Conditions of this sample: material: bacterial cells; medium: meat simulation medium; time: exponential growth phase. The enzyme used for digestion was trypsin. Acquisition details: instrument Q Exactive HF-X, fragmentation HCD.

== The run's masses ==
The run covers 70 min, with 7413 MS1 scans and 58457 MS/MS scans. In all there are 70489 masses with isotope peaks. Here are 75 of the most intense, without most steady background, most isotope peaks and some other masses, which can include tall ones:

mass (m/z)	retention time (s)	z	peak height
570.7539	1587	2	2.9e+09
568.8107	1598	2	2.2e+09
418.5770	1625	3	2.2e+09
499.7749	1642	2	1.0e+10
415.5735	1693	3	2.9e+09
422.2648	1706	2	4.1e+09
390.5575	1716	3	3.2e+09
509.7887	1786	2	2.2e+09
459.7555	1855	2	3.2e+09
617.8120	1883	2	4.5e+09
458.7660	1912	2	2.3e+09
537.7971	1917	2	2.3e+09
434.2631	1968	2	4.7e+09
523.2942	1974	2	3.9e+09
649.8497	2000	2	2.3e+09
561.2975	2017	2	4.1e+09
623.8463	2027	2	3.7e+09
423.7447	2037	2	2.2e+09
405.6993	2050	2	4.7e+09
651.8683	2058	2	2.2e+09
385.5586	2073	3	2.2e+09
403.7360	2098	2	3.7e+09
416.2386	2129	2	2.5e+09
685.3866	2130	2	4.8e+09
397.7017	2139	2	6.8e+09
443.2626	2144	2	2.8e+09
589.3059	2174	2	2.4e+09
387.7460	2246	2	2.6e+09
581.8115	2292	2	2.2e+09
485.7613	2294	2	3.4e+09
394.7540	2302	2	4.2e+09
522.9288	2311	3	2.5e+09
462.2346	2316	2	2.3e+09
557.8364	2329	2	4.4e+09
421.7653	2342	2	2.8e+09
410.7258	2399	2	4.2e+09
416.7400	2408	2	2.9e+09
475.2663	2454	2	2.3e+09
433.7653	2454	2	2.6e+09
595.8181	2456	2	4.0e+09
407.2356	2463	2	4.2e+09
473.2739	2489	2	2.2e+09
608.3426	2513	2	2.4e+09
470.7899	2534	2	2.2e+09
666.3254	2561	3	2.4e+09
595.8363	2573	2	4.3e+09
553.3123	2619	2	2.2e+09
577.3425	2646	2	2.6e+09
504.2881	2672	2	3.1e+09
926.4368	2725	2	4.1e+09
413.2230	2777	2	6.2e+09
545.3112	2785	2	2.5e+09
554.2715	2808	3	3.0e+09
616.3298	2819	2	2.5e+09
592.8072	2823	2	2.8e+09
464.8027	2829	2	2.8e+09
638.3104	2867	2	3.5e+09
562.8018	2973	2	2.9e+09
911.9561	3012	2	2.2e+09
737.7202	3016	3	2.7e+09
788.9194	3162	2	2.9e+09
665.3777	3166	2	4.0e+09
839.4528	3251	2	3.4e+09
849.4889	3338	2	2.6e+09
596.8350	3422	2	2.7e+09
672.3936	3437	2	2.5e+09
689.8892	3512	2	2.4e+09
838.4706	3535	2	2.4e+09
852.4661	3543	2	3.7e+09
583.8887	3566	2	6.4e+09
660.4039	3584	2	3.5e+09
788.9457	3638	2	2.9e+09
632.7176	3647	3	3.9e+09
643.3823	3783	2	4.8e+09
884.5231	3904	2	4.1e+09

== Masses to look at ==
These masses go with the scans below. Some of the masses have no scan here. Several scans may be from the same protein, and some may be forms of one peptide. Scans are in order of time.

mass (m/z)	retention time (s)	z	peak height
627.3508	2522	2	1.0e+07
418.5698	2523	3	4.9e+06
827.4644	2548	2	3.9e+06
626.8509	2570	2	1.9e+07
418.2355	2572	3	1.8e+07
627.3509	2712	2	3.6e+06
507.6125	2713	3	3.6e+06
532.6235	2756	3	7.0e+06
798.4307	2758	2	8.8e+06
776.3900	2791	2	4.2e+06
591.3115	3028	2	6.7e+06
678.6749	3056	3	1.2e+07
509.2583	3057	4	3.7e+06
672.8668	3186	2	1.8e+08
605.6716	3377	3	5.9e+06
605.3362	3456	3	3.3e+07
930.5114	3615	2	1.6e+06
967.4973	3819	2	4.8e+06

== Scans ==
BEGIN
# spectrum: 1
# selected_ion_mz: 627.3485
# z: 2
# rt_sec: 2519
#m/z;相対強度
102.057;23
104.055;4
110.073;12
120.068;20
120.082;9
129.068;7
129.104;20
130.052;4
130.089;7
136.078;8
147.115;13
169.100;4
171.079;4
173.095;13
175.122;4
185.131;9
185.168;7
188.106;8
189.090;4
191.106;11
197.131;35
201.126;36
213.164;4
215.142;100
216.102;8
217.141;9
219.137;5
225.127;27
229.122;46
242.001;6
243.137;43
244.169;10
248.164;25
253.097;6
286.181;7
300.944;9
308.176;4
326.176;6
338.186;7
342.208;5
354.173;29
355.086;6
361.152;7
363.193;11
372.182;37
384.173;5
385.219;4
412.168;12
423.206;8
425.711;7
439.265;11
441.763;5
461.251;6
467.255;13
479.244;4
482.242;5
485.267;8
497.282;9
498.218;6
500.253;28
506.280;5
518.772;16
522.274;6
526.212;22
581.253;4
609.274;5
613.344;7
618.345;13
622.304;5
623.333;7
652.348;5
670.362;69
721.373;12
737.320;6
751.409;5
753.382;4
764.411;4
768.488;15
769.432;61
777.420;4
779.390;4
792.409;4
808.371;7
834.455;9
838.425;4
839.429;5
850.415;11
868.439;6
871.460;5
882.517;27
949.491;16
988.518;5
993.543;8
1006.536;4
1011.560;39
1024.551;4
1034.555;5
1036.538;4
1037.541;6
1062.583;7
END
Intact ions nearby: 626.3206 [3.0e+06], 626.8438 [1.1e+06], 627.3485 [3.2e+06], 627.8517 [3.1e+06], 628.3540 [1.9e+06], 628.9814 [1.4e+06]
Ions assigned: 215.142: a2, 670.362: y6, 769.432: y7, 243.137: b2, 1011.560: y9, 372.182: b3, 354.173: b3-H2O, 500.253: y4, 882.517: y8, 225.127: b2-H2O, 248.164: y2, 102.057: a1, 129.104: y1-H2O, 467.255: b4-H2O, 618.345: precursor-H2O++, 147.115: y1, 110.073: H immonium, 363.193: y3, 497.282: y9-H2O++, 485.267: b4, 993.543: y9-H2O, 423.206: internal-GIHD, 130.089: y1-NH3, 185.168: internal-IV-CO, 613.344: y5, 253.097: internal-HD, 988.518: b9-H2O, 342.208: internal-EIV, 441.763: y8++, 506.280: y9++, 482.242: y4-H2O, 652.348: y6-H2O, 385.219: y7++, 213.164: internal-IV, 1006.536: b9, 308.176: internal-GIH
Possible identities:
1. EIEIVGIHDTK (99%)

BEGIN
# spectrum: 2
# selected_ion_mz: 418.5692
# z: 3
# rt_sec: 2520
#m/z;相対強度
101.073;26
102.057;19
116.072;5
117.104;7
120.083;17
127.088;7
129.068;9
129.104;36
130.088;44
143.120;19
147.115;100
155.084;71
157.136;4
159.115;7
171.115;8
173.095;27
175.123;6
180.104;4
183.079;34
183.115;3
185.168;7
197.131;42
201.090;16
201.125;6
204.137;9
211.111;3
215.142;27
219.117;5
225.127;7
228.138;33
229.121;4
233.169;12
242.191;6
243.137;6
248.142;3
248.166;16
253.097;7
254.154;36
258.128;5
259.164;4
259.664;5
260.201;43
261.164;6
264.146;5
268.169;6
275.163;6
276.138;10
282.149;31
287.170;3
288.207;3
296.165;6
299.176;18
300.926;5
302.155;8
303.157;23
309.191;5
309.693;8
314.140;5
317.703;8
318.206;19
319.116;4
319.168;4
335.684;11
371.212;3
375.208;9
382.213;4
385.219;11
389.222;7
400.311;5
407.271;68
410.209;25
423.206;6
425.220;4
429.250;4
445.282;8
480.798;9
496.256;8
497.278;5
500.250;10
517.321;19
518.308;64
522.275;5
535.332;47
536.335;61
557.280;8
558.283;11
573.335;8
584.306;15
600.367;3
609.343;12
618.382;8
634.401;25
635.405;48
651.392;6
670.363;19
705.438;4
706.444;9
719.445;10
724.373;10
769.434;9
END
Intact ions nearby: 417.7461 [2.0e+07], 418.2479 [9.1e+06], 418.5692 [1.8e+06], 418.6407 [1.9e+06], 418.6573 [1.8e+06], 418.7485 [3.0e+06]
The same neutral mass as scan 1, at another charge and at about the same time. Recurring here: scan 1's b2, y1, y2, y4, y6, y7 and y7++.
Ions assigned: 147.115: y1, 130.088: y1-NH3, 129.104: y1-H2O, 215.142: a2, 173.095: y3-H2O++, 102.057: a1, 670.363: y6, 248.166: y2, 335.684: y6++, 385.219: y7++, 500.250: y4, 769.434: y7, 225.127: b2-H2O, 243.137: b2, 497.278: y9-H2O++, 116.072: y2-NH3++
Possible identities:
1. EIEIVGIHDTK (98%)

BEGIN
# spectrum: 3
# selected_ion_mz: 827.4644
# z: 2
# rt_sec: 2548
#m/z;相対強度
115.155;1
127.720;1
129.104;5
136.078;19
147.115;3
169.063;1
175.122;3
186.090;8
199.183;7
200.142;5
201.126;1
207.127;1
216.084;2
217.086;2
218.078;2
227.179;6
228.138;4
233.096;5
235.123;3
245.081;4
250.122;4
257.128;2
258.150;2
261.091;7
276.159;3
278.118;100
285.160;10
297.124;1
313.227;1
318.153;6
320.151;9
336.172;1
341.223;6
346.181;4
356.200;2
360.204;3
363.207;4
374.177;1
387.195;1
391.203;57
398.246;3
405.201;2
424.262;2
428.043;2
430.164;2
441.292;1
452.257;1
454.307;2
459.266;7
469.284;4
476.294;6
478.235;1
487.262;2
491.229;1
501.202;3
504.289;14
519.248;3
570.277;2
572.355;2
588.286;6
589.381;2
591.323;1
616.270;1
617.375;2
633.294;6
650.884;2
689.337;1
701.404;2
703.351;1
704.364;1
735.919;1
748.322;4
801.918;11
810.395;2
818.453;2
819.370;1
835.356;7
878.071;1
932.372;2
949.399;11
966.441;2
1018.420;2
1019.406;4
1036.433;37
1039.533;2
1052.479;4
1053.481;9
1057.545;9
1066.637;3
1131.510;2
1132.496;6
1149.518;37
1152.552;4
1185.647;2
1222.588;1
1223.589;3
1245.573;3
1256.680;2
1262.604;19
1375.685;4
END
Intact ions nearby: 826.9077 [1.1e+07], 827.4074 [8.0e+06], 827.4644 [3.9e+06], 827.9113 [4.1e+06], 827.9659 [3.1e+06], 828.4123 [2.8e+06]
Ions assigned: 285.160: b3, 1057.545: y10, 186.090: b2, 588.286: y5, 469.284: b5, 398.246: b4, 1066.637: b11, 650.884: b13++, 1185.647: y11, 1256.680: y12, 1039.533: y10-H2O, 818.453: precursor-H2O++, 570.277: y5-H2O, 701.404: b14++, 689.337: y6, 491.229: y4, 441.292: a5, 452.257: b5-NH3, 169.063: b2-NH3, 735.919: b15-H2O++
Possible identities:
1. GQVLAKPGTITPHTSF (90%)

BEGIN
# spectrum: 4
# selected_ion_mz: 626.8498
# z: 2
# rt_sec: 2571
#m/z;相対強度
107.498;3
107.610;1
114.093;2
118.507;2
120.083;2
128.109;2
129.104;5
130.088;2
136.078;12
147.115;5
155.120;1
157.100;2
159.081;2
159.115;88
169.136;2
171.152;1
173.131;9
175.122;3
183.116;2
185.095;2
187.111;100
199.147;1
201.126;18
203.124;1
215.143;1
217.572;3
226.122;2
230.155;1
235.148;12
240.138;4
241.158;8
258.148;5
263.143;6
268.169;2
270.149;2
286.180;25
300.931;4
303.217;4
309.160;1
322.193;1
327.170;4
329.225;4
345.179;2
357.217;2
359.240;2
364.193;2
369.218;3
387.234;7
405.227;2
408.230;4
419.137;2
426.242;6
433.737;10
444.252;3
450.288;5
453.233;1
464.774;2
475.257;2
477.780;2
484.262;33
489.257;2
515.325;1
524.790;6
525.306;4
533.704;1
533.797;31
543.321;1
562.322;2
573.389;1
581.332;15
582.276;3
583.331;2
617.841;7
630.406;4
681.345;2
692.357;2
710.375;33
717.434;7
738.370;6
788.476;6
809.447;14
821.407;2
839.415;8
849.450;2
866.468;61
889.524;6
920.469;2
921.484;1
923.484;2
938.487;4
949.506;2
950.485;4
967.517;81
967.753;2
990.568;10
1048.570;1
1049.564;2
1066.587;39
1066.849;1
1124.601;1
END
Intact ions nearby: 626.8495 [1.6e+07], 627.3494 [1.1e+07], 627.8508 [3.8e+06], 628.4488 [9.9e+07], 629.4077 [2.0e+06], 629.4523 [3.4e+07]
Ions assigned: 187.111: b2, 159.115: a2, 967.517: y8, 866.468: y7, 1066.587: y9, 710.375: y5, 484.262: y8++, 533.797: y9++, 286.180: b3, 201.126: internal-VT, 581.332: y4, 809.447: y6, 433.737: y7++, 173.131: internal-VT-CO, 387.234: b4, 617.841: precursor-H2O++, 426.242: b5-H2O, 524.790: y9-H2O++, 129.104: y1-H2O, 450.288: y3, 147.115: y1, 258.148: internal-VTG, 240.138: internal-VTG-H2O, 303.217: y2, 525.306: b6-H2O, 950.485: y8-NH3, 444.252: b5, 369.218: b4-H2O, 475.257: y8-H2O++, 157.100: internal-GV, 183.116: internal-VT-H2O, 405.227: y6++, 130.088: y1-NH3, 268.169: b3-H2O, 120.083: F immonium, 1049.564: y9-NH3, 949.506: y8-H2O, 357.217: internal-VVTG, 583.331: y10++, 171.152: internal-VV-CO, 199.147: internal-VV, 1048.570: y9-H2O, 543.321: b6, 515.325: a6
Possible identities:
1. SVVTGVEMFRK (99%)

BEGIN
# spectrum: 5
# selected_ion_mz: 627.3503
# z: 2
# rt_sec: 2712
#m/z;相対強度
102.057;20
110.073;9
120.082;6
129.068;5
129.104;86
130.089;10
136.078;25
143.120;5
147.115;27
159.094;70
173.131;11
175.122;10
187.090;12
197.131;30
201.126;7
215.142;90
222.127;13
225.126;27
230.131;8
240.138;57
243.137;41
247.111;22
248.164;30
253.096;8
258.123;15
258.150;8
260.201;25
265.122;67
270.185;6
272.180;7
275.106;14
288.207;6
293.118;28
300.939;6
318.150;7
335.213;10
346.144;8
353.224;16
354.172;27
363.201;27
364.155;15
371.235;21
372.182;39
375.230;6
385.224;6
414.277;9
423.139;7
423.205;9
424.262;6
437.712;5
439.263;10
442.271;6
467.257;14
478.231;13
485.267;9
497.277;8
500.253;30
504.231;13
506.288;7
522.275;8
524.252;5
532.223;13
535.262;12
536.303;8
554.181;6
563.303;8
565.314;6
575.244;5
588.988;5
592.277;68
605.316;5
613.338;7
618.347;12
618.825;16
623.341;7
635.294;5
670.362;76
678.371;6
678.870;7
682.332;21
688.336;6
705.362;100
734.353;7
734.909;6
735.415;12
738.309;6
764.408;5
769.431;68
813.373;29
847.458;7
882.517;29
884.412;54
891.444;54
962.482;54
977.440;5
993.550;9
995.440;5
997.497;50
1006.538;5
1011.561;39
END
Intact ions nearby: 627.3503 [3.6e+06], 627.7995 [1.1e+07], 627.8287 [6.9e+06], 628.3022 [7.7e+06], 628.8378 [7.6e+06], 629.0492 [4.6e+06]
The same neutral mass as scan 2, at another charge, but 3 min later. Recurring here: that scan's b2, y1, y2, y4, y6 and y7.
Ions assigned: 215.142: a2, 129.104: y1-H2O, 670.362: y6, 769.431: y7, 243.137: b2, 372.182: b3, 1011.561: y9, 248.164: y2, 500.253: y4, 882.517: y8, 354.172: b3-H2O, 147.115: y1, 225.126: b2-H2O, 102.057: a1, 467.257: b4-H2O, 618.347: precursor-H2O++, 130.089: y1-NH3, 110.073: H immonium, 485.267: b4, 423.205: internal-GIHD, 993.550: y9-H2O, 497.277: y9-H2O++, 613.338: y5, 506.288: y9++, 270.185: internal-IVG, 1006.538: b9
Possible identities:
1. EIEIVGIHDTK (99%)

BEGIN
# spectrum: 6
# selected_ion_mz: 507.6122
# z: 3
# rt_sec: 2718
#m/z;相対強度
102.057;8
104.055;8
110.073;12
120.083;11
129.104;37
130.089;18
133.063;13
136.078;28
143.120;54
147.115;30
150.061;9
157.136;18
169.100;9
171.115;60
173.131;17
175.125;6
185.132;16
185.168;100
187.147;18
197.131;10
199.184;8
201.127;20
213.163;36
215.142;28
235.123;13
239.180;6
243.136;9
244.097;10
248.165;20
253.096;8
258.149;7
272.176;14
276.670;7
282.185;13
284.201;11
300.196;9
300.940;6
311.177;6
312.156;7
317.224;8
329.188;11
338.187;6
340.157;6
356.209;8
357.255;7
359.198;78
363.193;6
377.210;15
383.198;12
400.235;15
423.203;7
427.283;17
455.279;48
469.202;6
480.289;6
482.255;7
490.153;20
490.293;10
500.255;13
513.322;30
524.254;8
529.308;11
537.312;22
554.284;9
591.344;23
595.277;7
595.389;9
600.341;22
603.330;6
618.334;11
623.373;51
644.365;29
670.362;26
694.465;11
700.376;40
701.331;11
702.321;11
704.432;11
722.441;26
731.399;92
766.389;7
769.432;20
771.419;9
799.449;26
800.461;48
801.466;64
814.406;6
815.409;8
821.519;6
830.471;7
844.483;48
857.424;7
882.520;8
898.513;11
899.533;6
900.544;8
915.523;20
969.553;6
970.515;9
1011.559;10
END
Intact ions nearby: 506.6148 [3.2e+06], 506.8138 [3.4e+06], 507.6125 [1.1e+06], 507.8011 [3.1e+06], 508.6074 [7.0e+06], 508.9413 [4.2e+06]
Ions assigned: 171.115: b2, 143.120: a2, 129.104: y1-H2O, 147.115: y1, 670.362: y6, 248.165: y2, 769.432: y7, 130.089: y1-NH3, 500.255: y4, 110.073: H immonium, 1011.559: y9, 102.057: E immonium, 882.520: y8, 363.193: y3
Possible identities:
1. VAD(-18.01)EIEIVGIHDTK (40%)
2. VADE(-18.01)IEIVGIHDTK (30%)
3. other (30%)
These differ only in where the modification sits.

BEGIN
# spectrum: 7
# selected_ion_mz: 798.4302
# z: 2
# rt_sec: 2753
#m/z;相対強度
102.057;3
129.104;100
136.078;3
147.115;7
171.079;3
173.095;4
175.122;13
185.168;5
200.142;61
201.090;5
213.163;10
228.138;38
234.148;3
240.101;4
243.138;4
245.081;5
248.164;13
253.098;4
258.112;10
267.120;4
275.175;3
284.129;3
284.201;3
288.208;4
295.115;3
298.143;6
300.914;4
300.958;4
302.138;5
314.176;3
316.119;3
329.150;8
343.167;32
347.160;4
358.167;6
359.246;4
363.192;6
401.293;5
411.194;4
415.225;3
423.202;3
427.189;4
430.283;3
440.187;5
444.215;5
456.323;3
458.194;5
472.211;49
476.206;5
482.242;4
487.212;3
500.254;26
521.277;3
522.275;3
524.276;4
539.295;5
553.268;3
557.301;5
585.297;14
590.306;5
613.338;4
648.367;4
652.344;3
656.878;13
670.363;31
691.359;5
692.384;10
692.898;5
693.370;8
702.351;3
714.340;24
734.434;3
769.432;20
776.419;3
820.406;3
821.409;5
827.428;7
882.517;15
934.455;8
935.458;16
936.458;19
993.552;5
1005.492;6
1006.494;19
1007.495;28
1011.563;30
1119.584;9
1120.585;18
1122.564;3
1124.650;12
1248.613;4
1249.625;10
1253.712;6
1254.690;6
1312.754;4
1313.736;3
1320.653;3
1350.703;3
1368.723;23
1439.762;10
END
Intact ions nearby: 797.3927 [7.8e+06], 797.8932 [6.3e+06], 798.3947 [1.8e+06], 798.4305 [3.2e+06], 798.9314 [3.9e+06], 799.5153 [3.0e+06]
Against scan 5, this peptide measures about 342.16 Da heavier. Shared peaks include that scan's y1, y2, y4, y5, y6, y7, y8 and y9. Shifted by that mass: that scan's b2 to 585.297 (b5 here), b3 to 714.340 (b6 here), b4 to 827.428 (b7 here).
Ions assigned: 129.104: a1, 200.142: a2, 472.211: b4, 228.138: b2, 343.167: b3, 670.363: y6, 1011.563: y9, 500.254: y4, 714.340: b6, 1368.723: y12, 769.432: y7, 882.517: y8, 585.297: b5, 248.164: y2, 1124.650: y10, 1439.762: y13, 213.163: internal-IV, 147.115: y1, 827.428: b7, 363.192: y3, 358.167: internal-DEI, 245.081: internal-DE, 993.552: y9-H2O, 444.215: a4, 185.168: internal-IV-CO, 557.301: a5, 613.338: y5, 482.242: y4-H2O, 253.098: internal-HD, 243.138: internal-EI, 487.212: internal-DEIE, 423.202: internal-GIHD, 1350.703: y12-H2O, 316.119: internal-ADE, 102.057: E immonium
Possible identities:
1. (+57.02)-VADEIEIVGIHDTK (90%)

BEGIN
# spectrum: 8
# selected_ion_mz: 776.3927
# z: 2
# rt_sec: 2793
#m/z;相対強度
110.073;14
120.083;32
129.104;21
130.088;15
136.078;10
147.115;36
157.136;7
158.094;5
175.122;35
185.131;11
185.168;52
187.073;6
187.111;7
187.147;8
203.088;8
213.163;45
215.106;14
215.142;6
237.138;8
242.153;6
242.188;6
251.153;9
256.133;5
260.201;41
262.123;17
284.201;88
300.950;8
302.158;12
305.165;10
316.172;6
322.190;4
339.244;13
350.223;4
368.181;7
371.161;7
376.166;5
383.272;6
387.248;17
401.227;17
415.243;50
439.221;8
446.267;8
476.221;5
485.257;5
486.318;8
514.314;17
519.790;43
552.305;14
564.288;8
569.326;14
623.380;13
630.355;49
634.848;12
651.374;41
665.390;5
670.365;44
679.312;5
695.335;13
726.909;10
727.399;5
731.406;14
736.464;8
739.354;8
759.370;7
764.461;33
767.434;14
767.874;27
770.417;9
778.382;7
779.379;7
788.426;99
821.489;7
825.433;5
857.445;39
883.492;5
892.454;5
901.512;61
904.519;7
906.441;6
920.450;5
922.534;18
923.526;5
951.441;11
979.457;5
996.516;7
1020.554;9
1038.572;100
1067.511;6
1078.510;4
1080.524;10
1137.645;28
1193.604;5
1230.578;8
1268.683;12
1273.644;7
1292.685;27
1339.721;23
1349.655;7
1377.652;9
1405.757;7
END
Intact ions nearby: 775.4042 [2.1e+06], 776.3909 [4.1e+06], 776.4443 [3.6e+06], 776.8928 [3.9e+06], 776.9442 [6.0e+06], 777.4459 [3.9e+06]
Ions assigned: 857.445: y6, 175.122: y1, 120.083: F immonium, 767.874: precursor-NH3++, 262.123: b2, 695.335: b5, 136.078: Y immonium, 305.165: y2-NH3, 1377.652: b10, 1230.578: b9, 1349.655: a10, 996.516: y7-NH3, 1273.644: y9-NH3, 1067.511: b8, 920.450: b7, 892.454: a7, 376.166: b3, 485.257: y3, 158.094: y1-NH3, 322.190: y2
Possible identities:
1. FNNYRPQFYFR (90%)

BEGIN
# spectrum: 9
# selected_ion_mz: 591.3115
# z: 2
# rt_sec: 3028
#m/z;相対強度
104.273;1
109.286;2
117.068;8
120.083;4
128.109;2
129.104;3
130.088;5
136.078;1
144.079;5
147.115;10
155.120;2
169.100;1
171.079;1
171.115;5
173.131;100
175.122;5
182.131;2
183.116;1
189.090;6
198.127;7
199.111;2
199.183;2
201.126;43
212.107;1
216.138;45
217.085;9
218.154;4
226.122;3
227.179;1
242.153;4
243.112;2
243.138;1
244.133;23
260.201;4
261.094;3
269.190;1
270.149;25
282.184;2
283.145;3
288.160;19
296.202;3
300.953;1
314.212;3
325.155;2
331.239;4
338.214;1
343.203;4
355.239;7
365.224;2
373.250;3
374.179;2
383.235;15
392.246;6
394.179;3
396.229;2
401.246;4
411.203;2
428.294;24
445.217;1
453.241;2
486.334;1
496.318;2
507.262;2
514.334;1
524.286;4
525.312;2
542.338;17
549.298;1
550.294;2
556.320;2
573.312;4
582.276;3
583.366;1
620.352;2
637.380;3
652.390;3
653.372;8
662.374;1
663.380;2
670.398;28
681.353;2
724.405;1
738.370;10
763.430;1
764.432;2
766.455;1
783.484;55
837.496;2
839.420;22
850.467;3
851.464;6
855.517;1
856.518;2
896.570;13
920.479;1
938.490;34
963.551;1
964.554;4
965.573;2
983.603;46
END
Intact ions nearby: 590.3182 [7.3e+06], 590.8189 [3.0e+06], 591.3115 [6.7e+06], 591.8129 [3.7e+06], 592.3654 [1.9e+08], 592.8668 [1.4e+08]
Ions assigned: 216.138: a2, 938.490: y8, 244.133: b2, 839.420: y7, 738.370: y6, 117.068: a1, 175.122: y1, 343.203: b3, 120.083: F immonium, 226.122: b2-H2O, 582.276: y4, 681.353: y5, 920.479: y8-H2O
Possible identities:
1. (+57.02)-SVVTGVEMFR (60%)
2. other (40%)

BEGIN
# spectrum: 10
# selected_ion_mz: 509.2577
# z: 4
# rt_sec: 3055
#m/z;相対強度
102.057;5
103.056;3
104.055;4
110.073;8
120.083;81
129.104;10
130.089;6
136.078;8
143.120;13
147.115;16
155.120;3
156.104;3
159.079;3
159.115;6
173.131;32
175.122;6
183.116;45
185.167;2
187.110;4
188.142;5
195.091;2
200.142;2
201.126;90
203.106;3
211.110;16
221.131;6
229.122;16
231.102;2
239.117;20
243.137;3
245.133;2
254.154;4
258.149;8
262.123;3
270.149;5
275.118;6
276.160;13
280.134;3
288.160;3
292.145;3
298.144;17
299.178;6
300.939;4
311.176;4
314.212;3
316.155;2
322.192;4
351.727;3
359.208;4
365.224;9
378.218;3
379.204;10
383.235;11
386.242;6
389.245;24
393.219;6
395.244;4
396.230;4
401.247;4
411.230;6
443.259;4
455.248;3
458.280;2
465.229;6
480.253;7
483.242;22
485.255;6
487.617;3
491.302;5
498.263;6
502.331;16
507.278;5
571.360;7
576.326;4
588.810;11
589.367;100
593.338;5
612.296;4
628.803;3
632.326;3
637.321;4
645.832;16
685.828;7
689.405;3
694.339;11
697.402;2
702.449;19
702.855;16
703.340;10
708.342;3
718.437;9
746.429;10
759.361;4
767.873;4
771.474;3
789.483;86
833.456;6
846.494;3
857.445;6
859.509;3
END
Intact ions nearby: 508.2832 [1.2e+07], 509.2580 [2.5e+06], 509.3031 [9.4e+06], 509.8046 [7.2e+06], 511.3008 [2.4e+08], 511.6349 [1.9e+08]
Relative to scan 8, the neutral mass is about 482.23 Da heavier. The peaks in common include that scan's y1, y2, y3 and y6.
Ions assigned: 120.083: F immonium, 483.242: b4, 239.117: b2, 645.832: y9++, 702.855: y10++, 588.810: y8++, 694.339: y10-NH3++, 110.073: H immonium, 136.078: Y immonium, 485.255: y3, 175.122: y1, 465.229: b4-H2O, 857.445: y6, 507.278: y7++, 637.321: y9-NH3++, 322.192: y2, 612.296: b5-H2O, 767.873: y11-NH3++, 632.326: y4, 455.248: a4
Possible identities:
1. HTPFFNNYRPQFYFR (99%)
Further peaks fit a co-eluting peptide: EVSLSILEK, charge 2, m/z 509.30; its peaks: 147.115: y1, 229.122: b2, 276.160: y2, 316.155: b3, 389.245: y3, 502.331: y4, 589.367: y5, 702.449: y6, 789.483: y7

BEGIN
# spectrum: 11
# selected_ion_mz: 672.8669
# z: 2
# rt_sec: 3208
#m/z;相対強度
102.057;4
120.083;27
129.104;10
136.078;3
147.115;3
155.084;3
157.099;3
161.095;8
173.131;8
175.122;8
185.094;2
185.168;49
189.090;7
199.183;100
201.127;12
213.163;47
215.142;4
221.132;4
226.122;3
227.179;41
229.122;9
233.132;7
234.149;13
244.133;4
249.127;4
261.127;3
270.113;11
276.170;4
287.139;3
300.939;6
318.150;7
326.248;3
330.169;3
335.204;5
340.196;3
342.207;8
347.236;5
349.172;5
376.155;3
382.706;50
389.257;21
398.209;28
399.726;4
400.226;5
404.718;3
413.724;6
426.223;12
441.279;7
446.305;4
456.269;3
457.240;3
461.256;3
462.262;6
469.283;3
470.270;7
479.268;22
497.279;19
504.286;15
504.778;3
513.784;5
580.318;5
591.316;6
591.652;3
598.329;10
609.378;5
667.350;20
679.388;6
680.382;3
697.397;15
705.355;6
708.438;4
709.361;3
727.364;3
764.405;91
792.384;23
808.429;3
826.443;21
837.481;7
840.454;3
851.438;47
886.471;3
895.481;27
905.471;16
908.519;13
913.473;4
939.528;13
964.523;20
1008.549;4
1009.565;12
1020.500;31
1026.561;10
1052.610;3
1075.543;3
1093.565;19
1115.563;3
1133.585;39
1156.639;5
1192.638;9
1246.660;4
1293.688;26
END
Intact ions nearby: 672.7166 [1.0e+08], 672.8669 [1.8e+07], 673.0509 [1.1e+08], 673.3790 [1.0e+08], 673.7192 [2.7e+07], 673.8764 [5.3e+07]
Ions assigned: 120.083: F immonium, 1093.565: b10-H2O, 908.519: y8, 234.149: y2, 1009.565: y9, 129.104: y1-H2O, 161.095: a2, 189.090: b2, 837.481: y7, 318.150: b3-H2O, 347.236: y3, 1156.639: y10, 708.438: y6, 446.305: y4, 102.057: E immonium, 136.078: Y immonium, 147.115: y1
Possible identities:
1. TSFTAEVYVLSK (90%)

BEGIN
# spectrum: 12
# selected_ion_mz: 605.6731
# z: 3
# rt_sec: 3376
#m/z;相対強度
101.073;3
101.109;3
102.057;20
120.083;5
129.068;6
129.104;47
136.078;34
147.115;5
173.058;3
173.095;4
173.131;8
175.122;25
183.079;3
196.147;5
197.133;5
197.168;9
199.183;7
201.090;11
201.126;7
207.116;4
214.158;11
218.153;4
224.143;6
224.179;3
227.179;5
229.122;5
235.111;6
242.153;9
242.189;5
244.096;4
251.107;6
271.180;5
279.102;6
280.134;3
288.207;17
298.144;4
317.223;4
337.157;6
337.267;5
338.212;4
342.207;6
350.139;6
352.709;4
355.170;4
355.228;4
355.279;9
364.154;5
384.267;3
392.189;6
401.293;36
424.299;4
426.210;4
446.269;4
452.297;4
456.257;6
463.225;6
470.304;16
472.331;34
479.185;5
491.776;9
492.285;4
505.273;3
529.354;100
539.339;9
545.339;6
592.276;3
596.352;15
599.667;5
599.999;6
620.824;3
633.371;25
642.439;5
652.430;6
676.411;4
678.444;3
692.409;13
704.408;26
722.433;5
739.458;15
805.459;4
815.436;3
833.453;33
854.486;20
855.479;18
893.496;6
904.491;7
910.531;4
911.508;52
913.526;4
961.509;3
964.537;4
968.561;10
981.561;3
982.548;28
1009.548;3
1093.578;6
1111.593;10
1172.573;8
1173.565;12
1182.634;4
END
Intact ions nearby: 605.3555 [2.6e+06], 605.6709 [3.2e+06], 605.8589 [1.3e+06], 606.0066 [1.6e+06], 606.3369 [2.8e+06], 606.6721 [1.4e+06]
Ions assigned: 529.354: y5, 911.508: y9, 401.293: y3, 136.078: Y immonium, 472.331: y4, 833.453: b7, 982.548: y10, 704.408: b6, 633.371: b5, 175.122: y1, 102.057: E immonium, 854.486: y8, 288.207: y2, 470.304: b4, 739.458: y7, 1173.565: b11, 201.090: internal-AE, 1111.593: y11, 355.279: b3, 242.153: internal-IGA, 491.776: y10++, 201.126: internal-LD-CO, 199.183: internal-LL-CO, 904.491: b8, 251.107: internal-DY-CO, 279.102: internal-DY, 463.225: internal-LDYA, 129.068: internal-AG, 350.139: internal-DYA, 599.999: precursor-NH3+++, 342.207: internal-LLD, 392.189: internal-LDY, 235.111: internal-YA, 893.496: y9-H2O, 456.257: y9++, 1093.578: y11-H2O, 227.179: internal-LL, 722.433: y7-NH3, 242.189: b2, 642.439: y6, 271.180: y2-NH3, 337.267: b3-H2O, 599.667: precursor-H2O+++, 364.154: internal-YAE, 479.185: internal-DYAE, 229.122: internal-LD, 452.297: b4-H2O, 173.095: internal-AE-CO, 207.116: internal-YA-CO, 244.096: internal-AGD, 1182.634: y12, 676.411: a6, 805.459: a7, 352.709: b6++, 964.537: y10-H2O, 173.058: internal-GD, 101.073: internal-AG-CO, 224.179: b2-H2O, 815.436: b7-H2O, 505.273: internal-LLDY, 101.109: a1, 183.079: internal-AE-H2O, 961.509: b9, 384.267: y3-NH3
Possible identities:
1. KLLDYAEAGDN(-17.03)IGALLR (75%)
2. other (25%)

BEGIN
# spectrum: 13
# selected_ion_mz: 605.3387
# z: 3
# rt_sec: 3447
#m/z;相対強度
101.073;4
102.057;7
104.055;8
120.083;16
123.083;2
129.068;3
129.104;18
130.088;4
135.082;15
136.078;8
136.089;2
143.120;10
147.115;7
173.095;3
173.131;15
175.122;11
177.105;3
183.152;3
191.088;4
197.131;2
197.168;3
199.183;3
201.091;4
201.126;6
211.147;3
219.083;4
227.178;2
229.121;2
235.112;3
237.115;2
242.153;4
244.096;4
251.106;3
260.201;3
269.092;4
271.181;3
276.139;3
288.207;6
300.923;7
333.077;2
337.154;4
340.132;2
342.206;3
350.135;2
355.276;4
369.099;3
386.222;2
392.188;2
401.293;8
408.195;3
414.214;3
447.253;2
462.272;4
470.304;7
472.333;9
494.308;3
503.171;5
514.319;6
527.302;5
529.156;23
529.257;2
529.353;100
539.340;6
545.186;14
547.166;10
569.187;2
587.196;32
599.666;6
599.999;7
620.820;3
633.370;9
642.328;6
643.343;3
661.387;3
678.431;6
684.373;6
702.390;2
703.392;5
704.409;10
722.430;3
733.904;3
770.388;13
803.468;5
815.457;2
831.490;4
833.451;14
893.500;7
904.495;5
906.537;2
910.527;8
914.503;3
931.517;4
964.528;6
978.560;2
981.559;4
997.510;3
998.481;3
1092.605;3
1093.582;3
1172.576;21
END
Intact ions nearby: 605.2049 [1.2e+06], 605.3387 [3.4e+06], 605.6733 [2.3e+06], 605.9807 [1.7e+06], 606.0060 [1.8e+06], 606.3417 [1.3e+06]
Ions assigned: 529.353: y5, 1172.576: b11, 833.451: b7, 175.122: y1, 704.409: b6, 633.370: b5, 472.333: y4, 401.293: y3, 910.527: y9, 136.078: Y immonium, 599.999: precursor-NH3+++ isotope, 102.057: E immonium, 470.304: b4, 893.500: y9-NH3, 964.528: y10-NH3, 599.666: precursor-NH3+++, 288.207: y2, 904.495: b8, 242.153: internal-IGA, 981.559: y10, 355.276: b3, 269.092: internal-GD(-18.01)N, 1093.582: y11-NH3, 1092.605: y11-H2O, 271.181: y2-NH3, 342.206: internal-LLD, 392.188: internal-LDY, 340.132: internal-AGD(-18.01)N, 447.253: y9-NH3++
Possible identities:
1. KLLDYAEAGD(-18.01)NIGALLR (85%)
2. other (15%)

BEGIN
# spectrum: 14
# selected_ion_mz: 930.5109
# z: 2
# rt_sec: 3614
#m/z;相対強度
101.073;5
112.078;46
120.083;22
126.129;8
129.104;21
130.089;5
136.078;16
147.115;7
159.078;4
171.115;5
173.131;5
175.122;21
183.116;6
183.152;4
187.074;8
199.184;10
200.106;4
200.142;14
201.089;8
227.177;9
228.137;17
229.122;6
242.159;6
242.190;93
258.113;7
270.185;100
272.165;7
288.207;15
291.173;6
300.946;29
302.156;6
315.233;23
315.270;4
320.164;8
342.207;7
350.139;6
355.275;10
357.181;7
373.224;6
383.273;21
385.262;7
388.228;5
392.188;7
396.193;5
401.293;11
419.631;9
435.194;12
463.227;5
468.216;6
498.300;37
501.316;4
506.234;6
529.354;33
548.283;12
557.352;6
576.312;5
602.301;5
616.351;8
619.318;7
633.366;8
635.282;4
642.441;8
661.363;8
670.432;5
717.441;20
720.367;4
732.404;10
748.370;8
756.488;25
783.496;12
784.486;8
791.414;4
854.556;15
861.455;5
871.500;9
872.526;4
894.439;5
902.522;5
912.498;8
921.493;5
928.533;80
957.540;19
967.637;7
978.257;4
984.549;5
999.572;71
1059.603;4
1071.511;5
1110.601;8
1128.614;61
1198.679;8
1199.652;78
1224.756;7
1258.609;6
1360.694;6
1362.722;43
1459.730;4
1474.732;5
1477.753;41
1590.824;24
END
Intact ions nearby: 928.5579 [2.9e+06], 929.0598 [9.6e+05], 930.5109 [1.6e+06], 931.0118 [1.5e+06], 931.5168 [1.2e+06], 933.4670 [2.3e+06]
Ions assigned: 270.185: b2, 242.190: a2, 928.533: y9, 1199.652: y12, 999.572: y10, 1128.614: y11, 1362.722: y13, 1477.753: y14, 498.300: b4, 529.354: y5, 756.488: y7, 1590.824: y15, 129.104: a1, 383.273: b3, 175.122: y1, 228.137: internal-NI, 136.078: Y immonium, 288.207: y2, 200.142: internal-NI-CO, 435.194: internal-YAEA, 401.293: y3, 355.275: a3, 732.404: b6, 199.184: internal-LL-CO, 227.177: internal-LL, 661.363: b5, 633.366: a5, 642.441: y6, 1110.601: y11-H2O, 201.089: internal-AE, 392.188: internal-LDY, 342.207: internal-LLD, 258.113: internal-EAG, 229.122: internal-LD, 350.139: internal-DYA, 171.115: internal-IG, 463.227: internal-LDYA, 861.455: b7, 1459.730: b14
Possible identities:
1. K(+27.99)LLDYAEAGDNIGALLR (45%)
2. (+27.99)-KLLDYAEAGDNIGALLR (15%)
3. other (40%)
These differ only in where the modification sits.

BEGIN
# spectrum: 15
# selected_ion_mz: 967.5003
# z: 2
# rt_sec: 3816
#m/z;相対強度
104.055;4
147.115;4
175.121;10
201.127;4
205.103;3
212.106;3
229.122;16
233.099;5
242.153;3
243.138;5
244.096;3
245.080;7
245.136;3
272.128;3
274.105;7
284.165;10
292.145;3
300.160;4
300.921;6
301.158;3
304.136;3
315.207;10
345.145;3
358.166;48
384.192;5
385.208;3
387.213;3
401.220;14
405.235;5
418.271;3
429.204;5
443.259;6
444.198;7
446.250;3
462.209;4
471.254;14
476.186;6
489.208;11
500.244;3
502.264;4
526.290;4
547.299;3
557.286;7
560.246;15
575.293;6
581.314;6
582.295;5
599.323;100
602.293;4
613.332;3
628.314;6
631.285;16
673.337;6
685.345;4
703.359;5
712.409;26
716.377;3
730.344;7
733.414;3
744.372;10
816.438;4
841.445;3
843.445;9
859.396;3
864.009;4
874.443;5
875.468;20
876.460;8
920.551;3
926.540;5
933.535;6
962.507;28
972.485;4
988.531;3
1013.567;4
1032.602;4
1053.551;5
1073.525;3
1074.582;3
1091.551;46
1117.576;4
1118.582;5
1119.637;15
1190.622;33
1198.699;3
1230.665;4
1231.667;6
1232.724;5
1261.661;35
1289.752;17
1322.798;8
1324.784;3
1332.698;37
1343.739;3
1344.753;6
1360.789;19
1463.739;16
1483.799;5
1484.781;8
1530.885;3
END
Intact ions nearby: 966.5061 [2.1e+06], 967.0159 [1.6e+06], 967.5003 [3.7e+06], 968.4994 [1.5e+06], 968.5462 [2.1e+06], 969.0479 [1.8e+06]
Ions assigned: no ion series assigned
Possible identities: unidentified

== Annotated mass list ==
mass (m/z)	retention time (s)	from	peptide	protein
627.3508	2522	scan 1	EIEIVGIHDTK	tuf
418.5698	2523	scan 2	EIEIVGIHDTK	tuf
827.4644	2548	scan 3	GQVLAKPGTITPHTSF	tuf
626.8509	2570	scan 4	SVVTGVEMFRK	tuf
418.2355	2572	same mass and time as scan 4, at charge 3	SVVTGVEMFRK	tuf
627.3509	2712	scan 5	EIEIVGIHDTK	tuf
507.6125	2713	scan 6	VAD(-18.01)EIEIVGIHDTK (only a guess)	tuf, if the peptide is right
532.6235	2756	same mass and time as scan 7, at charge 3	(+57.02)-VADEIEIVGIHDTK	tuf
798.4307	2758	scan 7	(+57.02)-VADEIEIVGIHDTK	tuf
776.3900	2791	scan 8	FNNYRPQFYFR	tuf
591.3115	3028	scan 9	(+57.02)-SVVTGVEMFR (uncertain)	tuf, if the peptide is right
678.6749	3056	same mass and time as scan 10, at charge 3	HTPFFNNYRPQFYFR	tuf
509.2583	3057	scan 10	HTPFFNNYRPQFYFR	tuf
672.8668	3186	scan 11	TSFTAEVYVLSK	tuf
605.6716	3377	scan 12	KLLDYAEAGDN(-17.03)IGALLR (uncertain)	tuf, if the peptide is right
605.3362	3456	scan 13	KLLDYAEAGD(-18.01)NIGALLR	tuf
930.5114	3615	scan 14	K(+27.99)LLDYAEAGDNIGALLR (only a guess)	tuf, if the peptide is right
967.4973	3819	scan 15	not assigned	-

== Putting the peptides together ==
- Scans 1, 2, 3, 4, 5, 7, 8, 10, 11 and 13: 8 peptides of Elongation factor Tu (tuf, A0A1D2KGU1). These scans cover residues 239-252, 254-280, 290-314 and 320-334 of its 394 residues. Scans 6, 9, 12 and 14 may belong here too.